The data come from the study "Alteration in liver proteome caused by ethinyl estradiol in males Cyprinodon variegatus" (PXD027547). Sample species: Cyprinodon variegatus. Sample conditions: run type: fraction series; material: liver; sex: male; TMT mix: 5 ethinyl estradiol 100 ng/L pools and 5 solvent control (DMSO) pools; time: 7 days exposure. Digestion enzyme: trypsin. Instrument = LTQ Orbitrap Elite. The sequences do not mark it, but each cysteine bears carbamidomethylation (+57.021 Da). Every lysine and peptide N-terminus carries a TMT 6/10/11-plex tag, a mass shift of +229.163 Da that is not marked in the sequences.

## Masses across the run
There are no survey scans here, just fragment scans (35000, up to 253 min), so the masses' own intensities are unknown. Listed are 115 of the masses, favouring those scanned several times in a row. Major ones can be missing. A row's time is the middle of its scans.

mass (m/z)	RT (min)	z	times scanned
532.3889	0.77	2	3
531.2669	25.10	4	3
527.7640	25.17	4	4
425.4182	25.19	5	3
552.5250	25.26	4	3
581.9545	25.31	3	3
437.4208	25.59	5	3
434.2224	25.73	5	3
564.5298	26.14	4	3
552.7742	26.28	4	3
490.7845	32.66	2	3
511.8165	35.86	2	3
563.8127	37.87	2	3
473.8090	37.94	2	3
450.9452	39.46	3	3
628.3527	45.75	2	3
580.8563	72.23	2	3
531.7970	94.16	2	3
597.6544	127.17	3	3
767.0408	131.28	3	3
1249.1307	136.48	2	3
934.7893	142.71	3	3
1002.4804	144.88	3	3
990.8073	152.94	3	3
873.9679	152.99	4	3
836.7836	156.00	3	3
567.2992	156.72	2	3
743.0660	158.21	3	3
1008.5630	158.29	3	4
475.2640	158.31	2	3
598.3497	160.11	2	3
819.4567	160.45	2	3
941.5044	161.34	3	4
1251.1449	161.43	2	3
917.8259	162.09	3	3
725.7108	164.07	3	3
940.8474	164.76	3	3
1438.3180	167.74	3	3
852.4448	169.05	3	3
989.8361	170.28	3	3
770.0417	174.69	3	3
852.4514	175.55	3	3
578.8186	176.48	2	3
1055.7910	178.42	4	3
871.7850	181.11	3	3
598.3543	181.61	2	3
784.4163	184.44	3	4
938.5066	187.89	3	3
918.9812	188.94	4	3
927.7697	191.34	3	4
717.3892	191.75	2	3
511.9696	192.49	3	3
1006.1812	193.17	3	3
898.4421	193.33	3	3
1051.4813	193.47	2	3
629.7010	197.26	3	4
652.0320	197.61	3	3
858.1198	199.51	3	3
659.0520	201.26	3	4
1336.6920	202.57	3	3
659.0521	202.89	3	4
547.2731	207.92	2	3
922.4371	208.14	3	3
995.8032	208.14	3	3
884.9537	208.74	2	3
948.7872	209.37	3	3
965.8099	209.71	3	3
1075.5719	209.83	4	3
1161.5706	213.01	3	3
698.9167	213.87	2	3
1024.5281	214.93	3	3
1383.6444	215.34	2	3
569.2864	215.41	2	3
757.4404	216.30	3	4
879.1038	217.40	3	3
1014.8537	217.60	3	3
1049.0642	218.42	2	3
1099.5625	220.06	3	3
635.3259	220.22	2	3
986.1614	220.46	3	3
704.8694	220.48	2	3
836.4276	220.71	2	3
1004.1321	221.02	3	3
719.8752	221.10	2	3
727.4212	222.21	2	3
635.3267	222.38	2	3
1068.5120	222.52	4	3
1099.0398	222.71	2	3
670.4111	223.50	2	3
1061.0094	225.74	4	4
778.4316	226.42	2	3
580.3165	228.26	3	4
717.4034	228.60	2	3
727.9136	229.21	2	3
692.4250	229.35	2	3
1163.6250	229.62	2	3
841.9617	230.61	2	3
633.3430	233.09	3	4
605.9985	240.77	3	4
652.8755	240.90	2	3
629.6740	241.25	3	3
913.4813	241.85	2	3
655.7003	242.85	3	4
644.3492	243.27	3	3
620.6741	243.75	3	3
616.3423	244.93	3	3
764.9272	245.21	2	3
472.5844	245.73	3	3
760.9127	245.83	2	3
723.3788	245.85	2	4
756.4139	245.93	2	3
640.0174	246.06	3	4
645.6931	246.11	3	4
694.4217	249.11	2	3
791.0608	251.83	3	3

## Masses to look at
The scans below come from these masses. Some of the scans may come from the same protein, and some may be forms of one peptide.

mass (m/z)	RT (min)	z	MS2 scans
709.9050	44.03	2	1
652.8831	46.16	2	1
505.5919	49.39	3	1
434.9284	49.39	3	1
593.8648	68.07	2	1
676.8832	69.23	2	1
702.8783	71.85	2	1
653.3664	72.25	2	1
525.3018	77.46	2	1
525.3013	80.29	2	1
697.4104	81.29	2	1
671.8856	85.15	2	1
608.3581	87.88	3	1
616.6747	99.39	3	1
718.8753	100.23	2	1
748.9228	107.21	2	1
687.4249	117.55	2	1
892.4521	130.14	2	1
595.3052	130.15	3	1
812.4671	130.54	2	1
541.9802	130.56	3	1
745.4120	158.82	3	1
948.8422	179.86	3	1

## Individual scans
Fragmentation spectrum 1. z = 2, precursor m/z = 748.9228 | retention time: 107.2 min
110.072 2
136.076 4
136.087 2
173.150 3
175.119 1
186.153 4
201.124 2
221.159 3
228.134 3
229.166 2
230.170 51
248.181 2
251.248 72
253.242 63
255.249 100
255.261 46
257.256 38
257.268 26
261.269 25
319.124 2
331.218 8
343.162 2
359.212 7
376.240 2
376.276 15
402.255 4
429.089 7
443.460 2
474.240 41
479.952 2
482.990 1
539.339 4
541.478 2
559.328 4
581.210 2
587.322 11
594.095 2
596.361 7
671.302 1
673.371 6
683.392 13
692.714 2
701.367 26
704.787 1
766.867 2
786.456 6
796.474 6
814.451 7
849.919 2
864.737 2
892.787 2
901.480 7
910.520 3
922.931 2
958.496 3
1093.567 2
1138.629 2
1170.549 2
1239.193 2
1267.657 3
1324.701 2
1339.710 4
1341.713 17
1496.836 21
Identified fragments: 376.276: y1 +K, 539.339: y2 +Y, 596.361: y3 +G, 683.392: y4 +S, 796.474: y5 +L, 910.520: y6 +N, 1138.629: y8 +DL, 359.212: b1 +E, 474.240: b2 +D, 587.322: b3 +L, 701.367: b4 +N, 814.451: b5 +L, 901.480: b6 +S, 958.496: b7 +G, 331.218: a1, 559.328: a3, 673.371: a4, 786.456: a5, 1496.836: prec, 343.162: internal-DLN, 136.076: imm. Y, 230.170: tag ion
Top candidate: EDLNLSGYK
Assignment confidence: 0.99
Source protein: Twinfilin-1 (A0A3Q2CA76)

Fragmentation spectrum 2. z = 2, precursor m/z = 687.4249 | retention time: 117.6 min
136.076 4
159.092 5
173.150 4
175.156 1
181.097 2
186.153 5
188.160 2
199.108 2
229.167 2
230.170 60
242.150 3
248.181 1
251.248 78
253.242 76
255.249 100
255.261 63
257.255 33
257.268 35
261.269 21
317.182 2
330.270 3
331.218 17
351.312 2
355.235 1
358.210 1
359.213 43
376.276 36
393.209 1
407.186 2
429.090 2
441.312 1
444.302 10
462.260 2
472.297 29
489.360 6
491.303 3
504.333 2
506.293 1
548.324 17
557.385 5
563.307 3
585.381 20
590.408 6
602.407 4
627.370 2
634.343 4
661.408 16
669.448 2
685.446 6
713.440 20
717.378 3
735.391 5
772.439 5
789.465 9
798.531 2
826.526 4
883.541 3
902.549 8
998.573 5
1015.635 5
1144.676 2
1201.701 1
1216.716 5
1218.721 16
Identified fragments: 376.276: y1 +K, 491.303: y2 +D, 548.324: y3 +G, 661.408: y4 +L, 789.465: y5 +Q, 902.549: y6 +L, 1015.635: y7 +L, 359.213: b1 +E, 472.297: b2 +L, 585.381: b3 +L, 713.440: b4 +Q, 826.526: b5 +L, 883.541: b6 +G, 998.573: b7 +D, 772.439: y5-17, 331.218: a1, 444.302: a2, 557.385: a3, 685.446: a4, 798.531: a5, 355.235: internal-LLQ, 230.170: tag ion
Top candidate: ELLQLGDK
Assignment confidence: 0.99
Source protein: Fumarylacetoacetate hydrolase domain containing 2A (A0A3Q2FGK7)

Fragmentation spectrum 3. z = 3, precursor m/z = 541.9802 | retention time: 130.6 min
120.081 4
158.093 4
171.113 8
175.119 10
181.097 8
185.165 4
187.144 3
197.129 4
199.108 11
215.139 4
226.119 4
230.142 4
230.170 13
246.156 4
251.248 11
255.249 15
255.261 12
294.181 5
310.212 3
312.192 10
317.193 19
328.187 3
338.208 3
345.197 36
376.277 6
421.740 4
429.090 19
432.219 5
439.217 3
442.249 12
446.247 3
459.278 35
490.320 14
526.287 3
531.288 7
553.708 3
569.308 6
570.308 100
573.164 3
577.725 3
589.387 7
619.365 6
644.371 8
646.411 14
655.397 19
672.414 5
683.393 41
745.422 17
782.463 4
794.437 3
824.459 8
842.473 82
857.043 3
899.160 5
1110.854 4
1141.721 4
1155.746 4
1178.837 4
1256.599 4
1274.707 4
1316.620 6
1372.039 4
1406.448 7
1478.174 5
Identified fragments: 175.119: y1 +R, 246.156: y2 +A, 317.193: y3 +A, 432.219: y4 +D, 531.288: y5 +V, 644.371: y6 +L, 745.422: y7 +T, 842.473: y8 +P, 421.740: y8^2+, 345.197: b1 +D, 442.249: b2 +P, 570.308: b3 +Q, 683.393: b4 +L, 782.463: b5 +V, 158.093: y1-17, 824.459: y8-18, 655.397: a4, 171.113: internal-PT-28, 181.097: internal-PT-18, 187.144: internal-TL-28, 197.129: internal-VP, 199.108: internal-PT, 215.139: internal-TL, 226.119: internal-PQ, 294.181: internal-PTL-18, 310.212: internal-LVP, 312.192: internal-PTL, 328.187: internal-LVD, 526.287: internal-PTLVD, 230.170: tag ion
Top candidate: DPQLVPTLVDAAR
Assignment confidence: 0.99
Source protein: Sterol-4-alpha-carboxylate 3-dehydrogenase, decarboxylating (A0A3Q2DGS9)

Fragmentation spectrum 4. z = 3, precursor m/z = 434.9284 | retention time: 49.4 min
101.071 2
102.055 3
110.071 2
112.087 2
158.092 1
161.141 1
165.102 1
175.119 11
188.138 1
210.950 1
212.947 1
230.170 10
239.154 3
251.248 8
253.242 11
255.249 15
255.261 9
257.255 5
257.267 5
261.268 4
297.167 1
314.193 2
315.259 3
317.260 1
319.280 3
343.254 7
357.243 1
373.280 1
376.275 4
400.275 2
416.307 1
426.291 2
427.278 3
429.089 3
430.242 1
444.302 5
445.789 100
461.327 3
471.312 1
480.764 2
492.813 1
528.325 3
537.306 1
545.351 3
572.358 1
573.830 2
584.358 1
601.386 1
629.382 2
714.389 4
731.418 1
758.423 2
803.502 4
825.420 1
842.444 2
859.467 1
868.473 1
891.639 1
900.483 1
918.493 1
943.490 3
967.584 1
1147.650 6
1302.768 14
Identified fragments: 175.119: y1 +R, 545.351: y4 +TIR, 731.418: y6 +GE, 430.242: y7^2+ +Q, 480.764: y8^2+ +T, 343.254: b1 +L, 444.302: b2 +T, 572.358: b3 +Q, 629.382: b4 +G, 758.423: b5 +E, 859.467: b6 +T, 158.092: y1-17, 314.193: y2-17, 427.278: y3-17, 528.325: y4-17, 714.389: y6-17, 943.490: y8-17, 426.291: b2-18, 842.444: b6-17, 315.259: a1, 416.307: a2, 601.386: a4, 1302.768: prec, 101.071: imm. Q, 102.055: imm. E, 112.087: imm. R-17, 230.170: tag ion
Top candidate: LTQGETIRR
Assignment confidence: 0.99
Source protein: Delta(24)-sterol reductase (A0A3Q2E8B8)

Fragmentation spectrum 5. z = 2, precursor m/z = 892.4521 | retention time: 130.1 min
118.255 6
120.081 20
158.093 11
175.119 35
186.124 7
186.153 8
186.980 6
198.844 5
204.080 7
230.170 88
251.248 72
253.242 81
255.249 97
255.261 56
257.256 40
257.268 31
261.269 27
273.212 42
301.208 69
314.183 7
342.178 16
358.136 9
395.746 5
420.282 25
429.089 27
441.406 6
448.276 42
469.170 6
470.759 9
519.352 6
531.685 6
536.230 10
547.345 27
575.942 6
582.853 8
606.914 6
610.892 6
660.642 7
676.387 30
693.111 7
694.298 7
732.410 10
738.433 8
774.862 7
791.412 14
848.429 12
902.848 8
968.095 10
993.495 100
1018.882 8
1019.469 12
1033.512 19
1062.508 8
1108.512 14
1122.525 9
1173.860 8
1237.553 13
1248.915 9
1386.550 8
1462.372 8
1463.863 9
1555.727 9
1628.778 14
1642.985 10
Identified fragments: 175.119: y1 +R, 993.495: y9, 1108.512: y10 +N[+0.9840], 1237.553: y11 +E, 301.208: b1 +A, 448.276: b2 +F, 547.345: b3 +V, 676.387: b4 +E, 791.412: b5 +N[+0.9840], 848.429: b6 +G, 1033.512: b8 +AN, 158.093: y1-17, 536.230: y4-17, 273.212: a1, 420.282: a2, 519.352: a3, 342.178: internal-GANV, 358.136: internal-N[+0.9840]GAN, 120.081: imm. F, 230.170: tag ion
Top candidate: AFVEN[+0.9840]GANVVFCAR
Assignment confidence: 0.99
Source protein: Hydroxysteroid (17-beta) dehydrogenase 14 (A0A3Q2D2X1)

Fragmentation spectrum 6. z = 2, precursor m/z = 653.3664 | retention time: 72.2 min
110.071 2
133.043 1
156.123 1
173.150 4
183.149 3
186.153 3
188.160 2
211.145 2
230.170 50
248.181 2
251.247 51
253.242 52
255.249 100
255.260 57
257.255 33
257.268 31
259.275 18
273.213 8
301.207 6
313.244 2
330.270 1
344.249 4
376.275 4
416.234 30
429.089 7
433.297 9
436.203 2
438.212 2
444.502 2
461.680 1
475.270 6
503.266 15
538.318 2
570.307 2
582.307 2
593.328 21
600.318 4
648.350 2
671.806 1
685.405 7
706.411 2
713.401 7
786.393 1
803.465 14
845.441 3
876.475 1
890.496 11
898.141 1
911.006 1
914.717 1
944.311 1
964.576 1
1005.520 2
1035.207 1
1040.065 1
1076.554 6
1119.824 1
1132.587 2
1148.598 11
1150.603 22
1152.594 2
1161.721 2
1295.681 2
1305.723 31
Identified fragments: 376.275: y1 +K, 433.297: y2 +G, 593.328: y3 +C, 706.411: y4 +I, 803.465: y5 +P, 890.496: y6 +S, 1005.520: y7 +D, 301.207: b1 +A, 416.234: b2 +D, 503.266: b3 +S, 600.318: b4 +P, 713.401: b5 +I, 582.307: b4-18, 273.213: a1, 475.270: a3, 685.405: a5, 1305.723: prec, 133.043: imm. C(cam), 230.170: tag ion
Top candidate: ADSPICGK
Assignment confidence: 0.99
Source protein: Sterol-4-alpha-carboxylate 3-dehydrogenase, decarboxylating (A0A3Q2DGS9)

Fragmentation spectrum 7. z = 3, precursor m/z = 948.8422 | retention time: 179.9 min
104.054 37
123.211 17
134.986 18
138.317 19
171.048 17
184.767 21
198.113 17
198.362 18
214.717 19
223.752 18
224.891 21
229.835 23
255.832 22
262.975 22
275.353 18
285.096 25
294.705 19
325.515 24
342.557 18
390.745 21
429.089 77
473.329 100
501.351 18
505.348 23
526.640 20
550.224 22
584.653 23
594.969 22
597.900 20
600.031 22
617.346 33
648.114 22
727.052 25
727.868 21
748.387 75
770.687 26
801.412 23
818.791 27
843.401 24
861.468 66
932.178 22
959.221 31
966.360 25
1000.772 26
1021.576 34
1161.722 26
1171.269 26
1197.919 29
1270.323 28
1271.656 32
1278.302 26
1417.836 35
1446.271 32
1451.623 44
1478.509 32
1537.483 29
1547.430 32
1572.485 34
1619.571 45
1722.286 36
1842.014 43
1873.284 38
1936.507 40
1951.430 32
Identified fragments: 473.329: y2 +PK, 617.346: b5, 748.387: b6 +M, 861.468: b7 +I, 104.054: imm. M
Top candidate: ASATGMILMDEVEVPEENLLPK
Assignment confidence: 0.40
Source protein: Glutaryl-CoA dehydrogenase, mitochondrial (A0A3Q2DWH7), if the peptide is right

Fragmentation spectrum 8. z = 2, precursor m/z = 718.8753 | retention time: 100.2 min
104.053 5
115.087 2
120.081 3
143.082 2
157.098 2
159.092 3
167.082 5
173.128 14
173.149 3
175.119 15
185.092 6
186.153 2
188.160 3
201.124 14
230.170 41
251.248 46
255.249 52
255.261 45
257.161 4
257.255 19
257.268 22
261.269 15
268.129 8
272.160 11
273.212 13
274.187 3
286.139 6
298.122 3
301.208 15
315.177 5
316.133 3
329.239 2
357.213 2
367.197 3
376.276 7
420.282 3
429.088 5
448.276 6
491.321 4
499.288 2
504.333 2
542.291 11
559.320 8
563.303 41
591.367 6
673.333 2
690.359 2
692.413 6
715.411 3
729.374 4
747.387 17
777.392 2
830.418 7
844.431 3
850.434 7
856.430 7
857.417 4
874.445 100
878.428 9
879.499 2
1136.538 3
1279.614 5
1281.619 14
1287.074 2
Identified fragments: 175.119: y1 +R, 274.187: y2 +V, 559.320: y5 +PST, 690.359: y6 +M, 777.392: y7 +S, 874.445: y8 +P, 1136.538: y10 +FD, 301.208: b1 +A, 448.276: b2 +F, 563.303: b3 +D, 747.387: b5 +PS, 878.428: b6 +M, 257.161: y2-17, 542.291: y5-17, 673.333: y6-17, 856.430: y8-18, 857.417: y8-17, 729.374: b5-18, 273.212: a1, 420.282: a2, 850.434: a6, 157.098: internal-PS-28, 167.082: internal-PS-18, 173.128: internal-TV-28, 185.092: internal-PS, 201.124: internal-TV, 268.129: internal-PST-18, 286.139: internal-PST, 298.122: internal-PSM-18, 316.133: internal-PSM, 104.053: imm. M, 120.081: imm. F, 230.170: tag ion
Top candidate: AFDPSMPSTVR
Assignment confidence: 0.99
Source protein: Fumarylacetoacetate hydrolase domain containing 2A (A0A3Q2FGK7)

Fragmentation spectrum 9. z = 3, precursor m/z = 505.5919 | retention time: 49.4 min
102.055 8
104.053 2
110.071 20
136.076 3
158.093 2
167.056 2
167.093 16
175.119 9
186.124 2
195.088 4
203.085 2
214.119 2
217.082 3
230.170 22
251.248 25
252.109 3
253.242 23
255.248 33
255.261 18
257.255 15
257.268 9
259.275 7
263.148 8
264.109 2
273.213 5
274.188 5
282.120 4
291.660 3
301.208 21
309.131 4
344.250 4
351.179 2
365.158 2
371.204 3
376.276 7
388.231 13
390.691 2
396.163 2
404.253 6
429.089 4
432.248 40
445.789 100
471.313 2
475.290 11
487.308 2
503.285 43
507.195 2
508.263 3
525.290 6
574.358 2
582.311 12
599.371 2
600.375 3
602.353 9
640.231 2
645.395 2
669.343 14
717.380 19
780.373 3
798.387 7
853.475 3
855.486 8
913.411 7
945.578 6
Identified fragments: 175.119: y1 +R, 274.188: y2 +V, 388.231: y3 +N, 525.290: y4 +H, 263.148: y4^2+, 582.311: y5 +G, 291.660: y5^2+, 669.343: y6 +S, 798.387: y7 +E, 913.411: y8 +D, 301.208: b1 +A, 432.248: b2 +M, 503.285: b3 +A, 602.353: b4 +V, 717.380: b5 +D, 158.093: y1-17, 371.204: y3-17, 508.263: y4-17, 780.373: y7-18, 390.691: y7-18^2+, 273.213: a1, 404.253: a2, 475.290: a3, 574.358: a4, 167.093: internal-GH-28, 186.124: internal-NV-28, 195.088: internal-GH, 203.085: internal-MA, 214.119: internal-NV, 217.082: internal-ES, 252.109: internal-HN, 264.109: internal-SGH-18, 282.120: internal-SGH, 309.131: internal-GHN, 351.179: internal-HNV, 396.163: internal-SGHN, 102.055: imm. E, 104.053: imm. M, 110.071: imm. H, 230.170: tag ion
Top candidate: AMAVDESGHNVR
Assignment confidence: 0.99
Source protein: Hydroxysteroid (17-beta) dehydrogenase 14 (A0A3Q2D2X1)

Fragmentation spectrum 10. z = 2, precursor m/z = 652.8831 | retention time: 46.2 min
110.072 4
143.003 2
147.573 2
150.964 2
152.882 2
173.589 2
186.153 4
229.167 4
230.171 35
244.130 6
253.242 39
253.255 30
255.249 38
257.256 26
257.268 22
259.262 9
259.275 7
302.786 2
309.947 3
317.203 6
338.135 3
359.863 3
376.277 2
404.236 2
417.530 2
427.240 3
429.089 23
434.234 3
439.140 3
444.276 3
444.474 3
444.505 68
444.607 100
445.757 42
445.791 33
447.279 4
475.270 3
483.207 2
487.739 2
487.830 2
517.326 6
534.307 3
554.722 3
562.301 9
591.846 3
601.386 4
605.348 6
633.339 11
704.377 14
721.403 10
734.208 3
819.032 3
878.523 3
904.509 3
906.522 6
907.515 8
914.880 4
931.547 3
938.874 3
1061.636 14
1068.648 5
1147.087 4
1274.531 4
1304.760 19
Identified fragments: 244.130: y2 +PQ, 601.386: y3 +K, 317.203: b1 +S, 404.236: b2 +S, 475.270: b3 +A, 562.301: b4 +S, 633.339: b5 +A, 704.377: b6 +A, 1061.636: b7 +K, 447.279: a3, 534.307: a4, 605.348: a5, 1304.760: prec, 230.171: tag ion
Top candidate: SSASAAKPQ
Assignment confidence: 0.80
Source protein: Nucleophosmin (A0A3Q2E6E7), if the peptide is right

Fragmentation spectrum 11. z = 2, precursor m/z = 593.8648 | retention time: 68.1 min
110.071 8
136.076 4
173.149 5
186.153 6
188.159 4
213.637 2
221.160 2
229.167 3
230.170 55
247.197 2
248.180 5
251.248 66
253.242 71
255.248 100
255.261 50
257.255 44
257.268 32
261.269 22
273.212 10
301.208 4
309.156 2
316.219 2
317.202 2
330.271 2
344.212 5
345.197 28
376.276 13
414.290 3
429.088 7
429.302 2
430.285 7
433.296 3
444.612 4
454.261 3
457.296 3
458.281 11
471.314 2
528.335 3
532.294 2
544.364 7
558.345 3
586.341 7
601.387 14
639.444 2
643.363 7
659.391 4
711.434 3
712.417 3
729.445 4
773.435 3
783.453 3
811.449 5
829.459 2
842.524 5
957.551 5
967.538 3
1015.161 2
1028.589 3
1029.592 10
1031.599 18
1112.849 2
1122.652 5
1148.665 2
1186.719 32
Identified fragments: 376.276: y1 +K, 544.364: y3 +PA, 601.387: y4 +G, 729.445: y5 +Q, 842.524: y6 +I, 345.197: b1 +D, 458.281: b2 +I, 586.341: b3 +Q, 643.363: b4 +G, 811.449: b6 +PA, 429.302: y2-18, 712.417: y5-17, 317.202: a1, 430.285: a2, 558.345: a3, 783.453: a6, 1186.719: prec, 230.170: tag ion
Top candidate: DIQGPAK
Assignment confidence: 0.70
Source protein: Large ribosomal subunit protein uL16m (A0A3Q2CZV2), if the peptide is right

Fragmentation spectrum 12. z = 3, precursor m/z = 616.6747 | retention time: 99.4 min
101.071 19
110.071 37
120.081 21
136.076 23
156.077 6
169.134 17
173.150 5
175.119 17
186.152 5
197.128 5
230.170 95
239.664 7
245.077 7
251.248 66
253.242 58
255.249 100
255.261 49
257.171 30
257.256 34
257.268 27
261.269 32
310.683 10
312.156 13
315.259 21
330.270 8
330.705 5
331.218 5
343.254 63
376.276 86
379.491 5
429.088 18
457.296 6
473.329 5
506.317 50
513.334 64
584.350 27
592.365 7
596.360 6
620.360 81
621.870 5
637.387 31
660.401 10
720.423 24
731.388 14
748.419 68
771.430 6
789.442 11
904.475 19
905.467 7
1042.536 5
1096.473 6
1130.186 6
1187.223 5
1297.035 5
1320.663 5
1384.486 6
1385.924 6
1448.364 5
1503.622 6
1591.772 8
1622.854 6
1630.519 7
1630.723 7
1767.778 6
Identified fragments: 376.276: y1 +K, 513.334: y2 +H, 257.171: y2^2+, 660.401: y3 +F, 330.705: y3^2+, 789.442: y4 +E, 904.475: y5 +D, 343.254: b1 +L, 506.317: b2 +Y, 620.360: b3 +N, 748.419: b4 +Q, 771.430: y4-18, 731.388: b4-17, 1042.536: b7-17, 315.259: a1, 592.365: a3, 720.423: a4, 169.134: internal-PV-28, 197.128: internal-PV, 245.077: internal-DE, 312.156: internal-PVD, 101.071: imm. Q, 110.071: imm. H, 120.081: imm. F, 136.076: imm. Y, 230.170: tag ion
Top candidate: LYNQPVDEFHK
Assignment confidence: 0.99
Source protein: Solute carrier family 25 member 34 (A0A3Q2DYD2)

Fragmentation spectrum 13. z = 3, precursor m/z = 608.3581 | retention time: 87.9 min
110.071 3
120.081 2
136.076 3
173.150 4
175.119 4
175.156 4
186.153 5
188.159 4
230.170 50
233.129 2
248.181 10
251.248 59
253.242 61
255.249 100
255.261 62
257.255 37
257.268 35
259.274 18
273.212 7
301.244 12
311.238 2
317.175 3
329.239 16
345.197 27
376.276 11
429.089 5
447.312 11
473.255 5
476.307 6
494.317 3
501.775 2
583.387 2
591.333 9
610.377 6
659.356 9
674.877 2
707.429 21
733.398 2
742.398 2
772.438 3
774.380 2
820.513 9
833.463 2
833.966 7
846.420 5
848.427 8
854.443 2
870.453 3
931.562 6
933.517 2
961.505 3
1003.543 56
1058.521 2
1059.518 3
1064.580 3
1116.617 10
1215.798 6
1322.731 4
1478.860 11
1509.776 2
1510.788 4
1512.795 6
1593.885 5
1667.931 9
Identified fragments: 376.276: y1 +K, 447.312: y2 +A, 610.377: y3 +Y, 707.429: y4 +P, 820.513: y5 +L, 1064.580: y7 +ED, 1478.860: y9 +GK, 345.197: b1 +N[+0.9840], 1003.543: b5, 659.356: internal-GKED, 136.076: imm. Y, 230.170: tag ion
Top candidate: N[+0.9840]GKEDLPYAK
Assignment confidence: 0.99
Source protein: Sterol-4-alpha-carboxylate 3-dehydrogenase, decarboxylating (A0A3Q2DGS9)

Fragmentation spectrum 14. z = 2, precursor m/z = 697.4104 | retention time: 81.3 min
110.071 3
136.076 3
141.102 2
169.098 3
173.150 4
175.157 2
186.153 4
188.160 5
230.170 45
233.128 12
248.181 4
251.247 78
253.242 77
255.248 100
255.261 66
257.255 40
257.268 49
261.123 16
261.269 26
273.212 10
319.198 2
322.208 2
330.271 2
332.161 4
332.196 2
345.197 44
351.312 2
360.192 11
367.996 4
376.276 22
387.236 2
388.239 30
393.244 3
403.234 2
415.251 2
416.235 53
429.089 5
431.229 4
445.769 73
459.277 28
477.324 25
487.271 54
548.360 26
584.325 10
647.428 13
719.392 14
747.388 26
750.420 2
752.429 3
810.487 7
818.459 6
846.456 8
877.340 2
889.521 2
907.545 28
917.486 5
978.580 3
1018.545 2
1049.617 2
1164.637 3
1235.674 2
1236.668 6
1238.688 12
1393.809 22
Identified fragments: 376.276: y1 +K, 477.324: y2 +T, 548.360: y3 +A, 647.428: y4 +V, 810.487: y5 +Y, 907.545: y6 +P, 978.580: y7 +A, 1049.617: y8 +A, 345.197: b1 +D, 416.235: b2 +A, 487.271: b3 +A, 584.325: b4 +P, 747.388: b5 +Y, 846.456: b6 +V, 917.486: b7 +A, 1018.545: b8 +T, 388.239: a2, 459.277: a3, 719.392: a5, 818.459: a6, 1393.809: prec, 141.102: internal-AP-28, 169.098: internal-AP, 233.128: internal-PY-28, 261.123: internal-PY, 332.161: internal-APY, 360.192: internal-PYV, 431.229: internal-APYV, 136.076: imm. Y, 230.170: tag ion
Top candidate: DAAPYVATK
Assignment confidence: 0.99
Source protein: Hydroxysteroid (17-beta) dehydrogenase 14 (A0A3Q2D2X1)

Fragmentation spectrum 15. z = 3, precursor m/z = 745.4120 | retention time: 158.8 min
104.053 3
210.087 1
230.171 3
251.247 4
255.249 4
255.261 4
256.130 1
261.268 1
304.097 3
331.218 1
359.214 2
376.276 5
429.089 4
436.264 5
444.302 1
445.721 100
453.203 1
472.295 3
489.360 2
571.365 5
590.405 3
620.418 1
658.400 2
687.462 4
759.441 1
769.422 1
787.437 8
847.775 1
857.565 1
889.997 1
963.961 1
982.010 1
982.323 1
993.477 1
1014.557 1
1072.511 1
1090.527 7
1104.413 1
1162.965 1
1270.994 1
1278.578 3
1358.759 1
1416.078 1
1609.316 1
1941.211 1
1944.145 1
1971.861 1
Identified fragments: 376.276: y1 +K, 489.360: y2 +I, 590.405: y3 +T, 687.462: y4 +P, 857.565: y6 +LG, 359.214: b1 +E, 472.295: b2 +I, 571.365: b3 +V, 658.400: b4 +S, 787.437: b5 +E, 1090.527: b8 +MGD, 1278.578: b10 +MG, 769.422: b5-18, 1072.511: b8-18, 331.218: a1, 444.302: a2, 759.441: a5, 256.130: internal-GPT, 304.097: internal-MGD, 104.053: imm. M, 230.171: tag ion
Top candidate: EIVSEMGDMGVLGPTIK
Assignment confidence: 0.99
Source protein: Glutaryl-CoA dehydrogenase, mitochondrial (A0A3Q2DWH7)

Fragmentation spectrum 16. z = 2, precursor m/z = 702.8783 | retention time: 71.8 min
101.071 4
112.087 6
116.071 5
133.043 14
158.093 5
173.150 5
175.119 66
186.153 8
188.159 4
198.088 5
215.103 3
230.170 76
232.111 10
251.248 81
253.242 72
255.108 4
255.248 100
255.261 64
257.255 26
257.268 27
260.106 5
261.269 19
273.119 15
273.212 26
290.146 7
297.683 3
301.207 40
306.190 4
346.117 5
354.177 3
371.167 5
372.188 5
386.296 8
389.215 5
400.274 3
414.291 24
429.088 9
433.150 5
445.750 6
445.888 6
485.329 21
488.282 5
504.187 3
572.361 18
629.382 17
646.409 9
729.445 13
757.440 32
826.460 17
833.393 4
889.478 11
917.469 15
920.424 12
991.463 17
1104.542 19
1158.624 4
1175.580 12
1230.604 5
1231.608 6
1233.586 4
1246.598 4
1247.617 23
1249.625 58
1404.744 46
Identified fragments: 175.119: y1 +R, 290.146: y2 +D, 389.215: y3 +V, 488.282: y4 +V, 833.393: y7 +GQC, 920.424: y8 +S, 991.463: y9 +A, 1104.542: y10 +L, 301.207: b1 +A, 414.291: b2 +L, 485.329: b3 +A, 572.361: b4 +S, 629.382: b5 +G, 757.440: b6 +Q, 917.469: b7 +C, 158.093: y1-17, 273.119: y2-17, 372.188: y3-17, 273.212: a1, 386.296: a2, 729.445: a6, 889.478: a7, 1404.744: prec, 346.117: internal-GQC, 433.150: internal-SGQC, 101.071: imm. Q, 112.087: imm. R-17, 133.043: imm. C(cam), 230.170: tag ion
Top candidate: ALASGQCVVDR
Assignment confidence: 0.99
Source protein: Fumarylacetoacetate hydrolase domain containing 2A (A0A3Q2FGK7)

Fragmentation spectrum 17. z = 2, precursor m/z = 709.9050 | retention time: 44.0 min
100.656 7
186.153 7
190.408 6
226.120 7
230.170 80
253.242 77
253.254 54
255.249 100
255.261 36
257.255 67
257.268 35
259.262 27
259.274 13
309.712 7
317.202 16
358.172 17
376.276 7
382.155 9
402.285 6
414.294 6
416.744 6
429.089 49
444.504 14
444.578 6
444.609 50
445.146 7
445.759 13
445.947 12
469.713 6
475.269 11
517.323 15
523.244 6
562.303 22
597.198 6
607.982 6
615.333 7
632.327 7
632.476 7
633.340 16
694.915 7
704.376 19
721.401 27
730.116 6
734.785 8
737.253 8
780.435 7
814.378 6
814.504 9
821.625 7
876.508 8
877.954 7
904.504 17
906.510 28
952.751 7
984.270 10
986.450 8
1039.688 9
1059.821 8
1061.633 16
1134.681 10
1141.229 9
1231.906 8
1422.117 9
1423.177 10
Identified fragments: 358.172: y3 +PQN, 317.202: b1 +S, 475.269: b3 +SA, 562.303: b4 +S, 633.340: b5 +A, 704.376: b6 +A, 1061.633: b7 +K, 615.333: b5-18, 230.170: tag ion
Top candidate: SSASAAKPQN
Assignment confidence: 0.80
Source protein: Nucleophosmin (A0A3Q2E6E7), if the peptide is right

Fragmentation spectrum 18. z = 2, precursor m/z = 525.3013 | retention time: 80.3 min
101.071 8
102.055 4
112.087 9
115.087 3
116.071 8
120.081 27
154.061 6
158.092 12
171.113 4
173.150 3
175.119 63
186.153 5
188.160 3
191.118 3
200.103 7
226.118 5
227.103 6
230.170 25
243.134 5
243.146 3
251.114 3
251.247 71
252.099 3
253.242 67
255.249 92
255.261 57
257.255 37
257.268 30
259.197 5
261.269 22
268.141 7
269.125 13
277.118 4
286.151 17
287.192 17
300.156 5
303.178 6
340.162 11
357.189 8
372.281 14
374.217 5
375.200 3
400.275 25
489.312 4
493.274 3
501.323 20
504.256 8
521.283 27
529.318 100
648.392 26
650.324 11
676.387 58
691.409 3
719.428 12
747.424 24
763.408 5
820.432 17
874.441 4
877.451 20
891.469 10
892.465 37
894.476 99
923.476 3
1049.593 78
Identified fragments: 175.119: y1 +R, 303.178: y2 +Q, 374.217: y3 +A, 521.283: y4 +F, 650.324: y5 +E, 763.408: y6 +L, 287.192: b1 +G, 400.275: b2 +L, 529.318: b3 +E, 676.387: b4 +F, 747.424: b5 +A, 158.092: y1-17, 286.151: y2-17, 357.189: y3-17, 504.256: y4-17, 259.197: a1, 372.281: a2, 501.323: a3, 648.392: a4, 719.428: a5, 1049.593: prec, 101.071: imm. Q, 102.055: imm. E, 112.087: imm. R-17, 120.081: imm. F, 230.170: tag ion
Top candidate: GLEFAQR
Assignment confidence: 0.99
Source protein: Fumarylacetoacetate hydrolase domain containing 2A (A0A3Q2FGK7)

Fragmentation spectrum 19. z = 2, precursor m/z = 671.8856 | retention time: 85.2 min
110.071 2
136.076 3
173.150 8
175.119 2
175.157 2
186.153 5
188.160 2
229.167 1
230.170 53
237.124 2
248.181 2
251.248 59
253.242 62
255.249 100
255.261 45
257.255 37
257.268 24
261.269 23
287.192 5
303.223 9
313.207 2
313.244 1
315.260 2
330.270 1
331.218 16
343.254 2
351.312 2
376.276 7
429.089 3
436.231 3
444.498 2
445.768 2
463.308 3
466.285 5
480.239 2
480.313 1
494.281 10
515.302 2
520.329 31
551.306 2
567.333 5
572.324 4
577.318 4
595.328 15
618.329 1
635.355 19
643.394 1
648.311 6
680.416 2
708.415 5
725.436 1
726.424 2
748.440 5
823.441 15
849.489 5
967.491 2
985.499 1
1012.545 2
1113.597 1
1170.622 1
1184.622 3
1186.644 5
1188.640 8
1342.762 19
Identified fragments: 376.276: y1 +K, 463.308: y2 +S, 520.329: y3 +G, 635.355: y4 +N[+0.9840], 748.440: y5 +L, 849.489: y6 +T, 1012.545: y7 +Y, 331.218: b1 +T, 494.281: b2 +Y, 595.328: b3 +T, 708.415: b4 +L, 823.441: b5 +N[+0.9840], 967.491: b7 +GS, 618.329: y4-17, 577.318: b3-18, 303.223: a1, 466.285: a2, 567.333: a3, 680.416: a4, 1342.762: prec, 136.076: imm. Y, 230.170: tag ion
Top candidate: TYTLN[+0.9840]GSK
Assignment confidence: 0.99
Source protein: Glutaryl-CoA dehydrogenase, mitochondrial (A0A3Q2DWH7)

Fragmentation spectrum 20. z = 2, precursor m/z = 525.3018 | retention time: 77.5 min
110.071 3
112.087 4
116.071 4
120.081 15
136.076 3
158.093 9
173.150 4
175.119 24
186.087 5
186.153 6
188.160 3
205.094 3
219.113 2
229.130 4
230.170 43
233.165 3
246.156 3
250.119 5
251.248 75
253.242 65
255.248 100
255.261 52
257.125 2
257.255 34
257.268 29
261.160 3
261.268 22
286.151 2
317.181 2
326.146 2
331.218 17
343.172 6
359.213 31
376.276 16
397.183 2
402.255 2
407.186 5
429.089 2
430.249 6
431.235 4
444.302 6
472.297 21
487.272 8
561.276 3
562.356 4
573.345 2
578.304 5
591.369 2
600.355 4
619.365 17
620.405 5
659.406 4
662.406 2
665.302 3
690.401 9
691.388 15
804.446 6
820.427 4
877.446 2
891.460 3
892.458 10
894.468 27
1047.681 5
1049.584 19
Identified fragments: 175.119: y1 +R, 246.156: y2 +A, 431.235: y4 +AN, 578.304: y5 +F, 691.388: y6 +I, 359.213: b1 +E, 472.297: b2 +I, 619.365: b3 +F, 690.401: b4 +A, 804.446: b5 +N, 158.093: y1-17, 229.130: y2-17, 343.172: y3-17, 561.276: y5-17, 331.218: a1, 444.302: a2, 591.369: a3, 662.406: a4, 257.125: internal-ANA, 112.087: imm. R-17, 120.081: imm. F, 230.170: tag ion
Top candidate: EIFANAR
Assignment confidence: 0.99
Source protein: Twinfilin-1 (A0A3Q2CA76)

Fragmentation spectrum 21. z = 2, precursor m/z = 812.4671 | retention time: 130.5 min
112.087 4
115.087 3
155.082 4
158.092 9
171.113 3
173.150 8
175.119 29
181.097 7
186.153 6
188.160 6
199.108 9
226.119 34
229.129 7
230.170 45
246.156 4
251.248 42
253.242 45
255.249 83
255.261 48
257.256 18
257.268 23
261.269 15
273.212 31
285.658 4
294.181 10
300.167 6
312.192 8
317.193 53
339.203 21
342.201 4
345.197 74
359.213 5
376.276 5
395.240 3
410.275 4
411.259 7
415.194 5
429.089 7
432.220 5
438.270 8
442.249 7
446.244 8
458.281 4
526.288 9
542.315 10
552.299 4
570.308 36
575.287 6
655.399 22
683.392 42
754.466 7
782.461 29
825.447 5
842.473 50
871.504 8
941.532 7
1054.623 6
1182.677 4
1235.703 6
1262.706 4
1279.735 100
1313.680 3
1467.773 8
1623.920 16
The same neutral mass as scan 3, at another charge and at about the same time. The peaks in common include scan 3's b3, b4, b5, y1, y2, y3, y4 and y8.
Identified fragments: 175.119: y1 +R, 246.156: y2 +A, 317.193: y3 +A, 432.220: y4 +D, 842.473: y8, 1054.623: y10 +LV, 1182.677: y11 +Q, 1279.735: y12 +P, 345.197: b1 +D, 442.249: b2 +P, 570.308: b3 +Q, 683.392: b4 +L, 782.461: b5 +V, 158.092: y1-17, 229.129: y2-17, 300.167: y3-17, 415.194: y4-17, 825.447: y8-17, 1262.706: y12-17, 552.299: b3-18, 542.315: a3, 655.399: a4, 754.466: a5, 1623.920: prec, 171.113: internal-PT-28, 181.097: internal-PT-18, 199.108: internal-PT, 226.119: internal-PQ, 294.181: internal-PTL-18, 312.192: internal-PTL, 339.203: internal-PQL, 411.259: internal-LVPT, 438.270: internal-PQLV, 526.288: internal-PTLVD, 112.087: imm. R-17, 230.170: tag ion
Top candidate: DPQLVPTLVDAAR
Assignment confidence: 0.99
Source protein: Sterol-4-alpha-carboxylate 3-dehydrogenase, decarboxylating (A0A3Q2DGS9)

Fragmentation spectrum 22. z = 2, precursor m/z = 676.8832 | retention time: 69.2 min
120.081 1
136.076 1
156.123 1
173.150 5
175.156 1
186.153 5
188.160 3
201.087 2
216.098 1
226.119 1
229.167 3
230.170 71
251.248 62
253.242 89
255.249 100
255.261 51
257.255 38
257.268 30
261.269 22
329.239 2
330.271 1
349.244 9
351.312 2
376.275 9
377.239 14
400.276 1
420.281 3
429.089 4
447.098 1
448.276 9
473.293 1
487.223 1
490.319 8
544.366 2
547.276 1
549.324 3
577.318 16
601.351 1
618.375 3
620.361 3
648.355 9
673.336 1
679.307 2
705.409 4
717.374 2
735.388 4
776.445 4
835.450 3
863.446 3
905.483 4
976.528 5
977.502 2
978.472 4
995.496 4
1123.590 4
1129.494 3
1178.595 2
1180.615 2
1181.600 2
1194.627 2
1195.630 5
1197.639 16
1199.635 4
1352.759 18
Identified fragments: 376.275: y1 +K, 490.319: y2 +N, 618.375: y3 +Q, 705.409: y4 +S, 776.445: y5 +A, 905.483: y6 +E, 976.528: y7 +A, 377.239: b1 +F, 448.276: b2 +A, 577.318: b3 +E, 648.355: b4 +A, 735.388: b5 +S, 863.446: b6 +Q, 473.293: y2-17, 601.351: y3-17, 717.374: b5-18, 349.244: a1, 420.281: a2, 549.324: a3, 620.361: a4, 835.450: a6, 1352.759: prec, 120.081: imm. F, 230.170: tag ion
Top candidate: FAEASQNK
Assignment confidence: 0.99
Source protein: Delta(24)-sterol reductase (A0A3Q2E8B8)

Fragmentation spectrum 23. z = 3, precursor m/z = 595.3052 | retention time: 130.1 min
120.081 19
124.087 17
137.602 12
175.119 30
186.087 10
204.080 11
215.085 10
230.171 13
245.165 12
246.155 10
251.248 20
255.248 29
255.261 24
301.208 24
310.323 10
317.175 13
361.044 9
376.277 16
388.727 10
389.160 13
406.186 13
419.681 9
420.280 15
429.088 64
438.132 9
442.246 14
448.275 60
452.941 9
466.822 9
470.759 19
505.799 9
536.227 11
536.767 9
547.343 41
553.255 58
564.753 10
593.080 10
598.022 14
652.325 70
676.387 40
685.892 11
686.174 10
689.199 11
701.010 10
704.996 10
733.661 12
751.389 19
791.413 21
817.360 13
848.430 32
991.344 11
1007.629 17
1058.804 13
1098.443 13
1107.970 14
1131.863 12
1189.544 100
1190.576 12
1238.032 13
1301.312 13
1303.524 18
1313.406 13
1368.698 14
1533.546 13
The same neutral mass as scan 5, in a different charge state and at about the same time. Recurring here: scan 5's b1, b2, b3, b4, b5, b6 and y1.
Identified fragments: 175.119: y1 +R, 246.155: y2 +A, 406.186: y3 +C, 553.255: y4 +F, 652.325: y5 +V, 751.389: y6 +V, 301.208: b1 +A, 448.275: b2 +F, 547.343: b3 +V, 676.387: b4 +E, 791.413: b5 +N[+0.9840], 848.430: b6 +G, 389.160: y3-17, 536.227: y4-17, 420.280: a2, 120.081: imm. F, 230.171: tag ion
Top candidate: AFVEN[+0.9840]GANVVFCAR
Assignment confidence: 0.90
Source protein: Hydroxysteroid (17-beta) dehydrogenase 14 (A0A3Q2D2X1)

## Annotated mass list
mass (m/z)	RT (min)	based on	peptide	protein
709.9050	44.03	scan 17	SSASAAKPQN (uncertain)	Nucleophosmin (A0A3Q2E6E7), if the peptide is right
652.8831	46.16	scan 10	SSASAAKPQ (uncertain)	Nucleophosmin (A0A3Q2E6E7), if the peptide is right
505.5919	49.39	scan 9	AMAVDESGHNVR	Hydroxysteroid (17-beta) dehydrogenase 14 (A0A3Q2D2X1)
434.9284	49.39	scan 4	LTQGETIRR	Delta(24)-sterol reductase (A0A3Q2E8B8)
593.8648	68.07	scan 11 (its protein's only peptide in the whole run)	DIQGPAK (uncertain)	Large ribosomal subunit protein uL16m (A0A3Q2CZV2), if the peptide is right (rests on one peptide)
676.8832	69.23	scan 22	FAEASQNK	Delta(24)-sterol reductase (A0A3Q2E8B8)
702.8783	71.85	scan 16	ALASGQCVVDR	Fumarylacetoacetate hydrolase domain containing 2A (A0A3Q2FGK7)
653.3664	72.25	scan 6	ADSPICGK	Sterol-4-alpha-carboxylate 3-dehydrogenase, decarboxylating (A0A3Q2DGS9)
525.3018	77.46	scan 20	EIFANAR	Twinfilin-1 (A0A3Q2CA76)
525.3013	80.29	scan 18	GLEFAQR	Fumarylacetoacetate hydrolase domain containing 2A (A0A3Q2FGK7)
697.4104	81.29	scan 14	DAAPYVATK	Hydroxysteroid (17-beta) dehydrogenase 14 (A0A3Q2D2X1)
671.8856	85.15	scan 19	TYTLN[+0.9840]GSK	Glutaryl-CoA dehydrogenase, mitochondrial (A0A3Q2DWH7)
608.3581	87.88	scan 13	N[+0.9840]GKEDLPYAK	Sterol-4-alpha-carboxylate 3-dehydrogenase, decarboxylating (A0A3Q2DGS9)
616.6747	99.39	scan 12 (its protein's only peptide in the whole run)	LYNQPVDEFHK	Solute carrier family 25 member 34 (A0A3Q2DYD2) (rests on one peptide)
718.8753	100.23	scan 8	AFDPSMPSTVR	Fumarylacetoacetate hydrolase domain containing 2A (A0A3Q2FGK7)
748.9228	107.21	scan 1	EDLNLSGYK	Twinfilin-1 (A0A3Q2CA76)
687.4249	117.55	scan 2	ELLQLGDK	Fumarylacetoacetate hydrolase domain containing 2A (A0A3Q2FGK7)
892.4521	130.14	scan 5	AFVEN[+0.9840]GANVVFCAR	Hydroxysteroid (17-beta) dehydrogenase 14 (A0A3Q2D2X1)
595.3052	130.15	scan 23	AFVEN[+0.9840]GANVVFCAR	Hydroxysteroid (17-beta) dehydrogenase 14 (A0A3Q2D2X1)
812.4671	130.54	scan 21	DPQLVPTLVDAAR	Sterol-4-alpha-carboxylate 3-dehydrogenase, decarboxylating (A0A3Q2DGS9)
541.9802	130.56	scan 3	DPQLVPTLVDAAR	Sterol-4-alpha-carboxylate 3-dehydrogenase, decarboxylating (A0A3Q2DGS9)
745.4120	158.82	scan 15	EIVSEMGDMGVLGPTIK	Glutaryl-CoA dehydrogenase, mitochondrial (A0A3Q2DWH7)
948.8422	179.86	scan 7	ASATGMILMDEVEVPEENLLPK (only a guess)	Glutaryl-CoA dehydrogenase, mitochondrial (A0A3Q2DWH7), if the peptide is right

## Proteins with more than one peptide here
- Scans 1 and 20: 2 peptides of Twinfilin-1 (A0A3Q2CA76). These scans cover residues 15-21 and 128-136 of its 350 residues.
- Scans 2, 8, 16 and 18: 4 peptides of Fumarylacetoacetate hydrolase domain containing 2A (A0A3Q2FGK7). These scans cover residues 64-100 of its 321 residues.
- Scans 3, 6, 13 and 21: 3 peptides of Sterol-4-alpha-carboxylate 3-dehydrogenase, decarboxylating (A0A3Q2DGS9). These scans cover residues 153-162, 204-216 and 252-259 of its 369 residues.
- Scans 4 and 22: 2 peptides of Delta(24)-sterol reductase (A0A3Q2E8B8). These scans cover residues 154-161 and 267-275 of its 415 residues.
- Scans 5, 9, 14 and 23: 3 peptides of Hydroxysteroid (17-beta) dehydrogenase 14 (A0A3Q2D2X1). These scans cover residues 26-39, 153-161 and 170-181 of its 264 residues.
- Scans 15 and 19: 2 peptides of Glutaryl-CoA dehydrogenase, mitochondrial (A0A3Q2DWH7). These scans cover residues 97-113 and 205-212 of its 440 residues. Scan 7 may belong here too.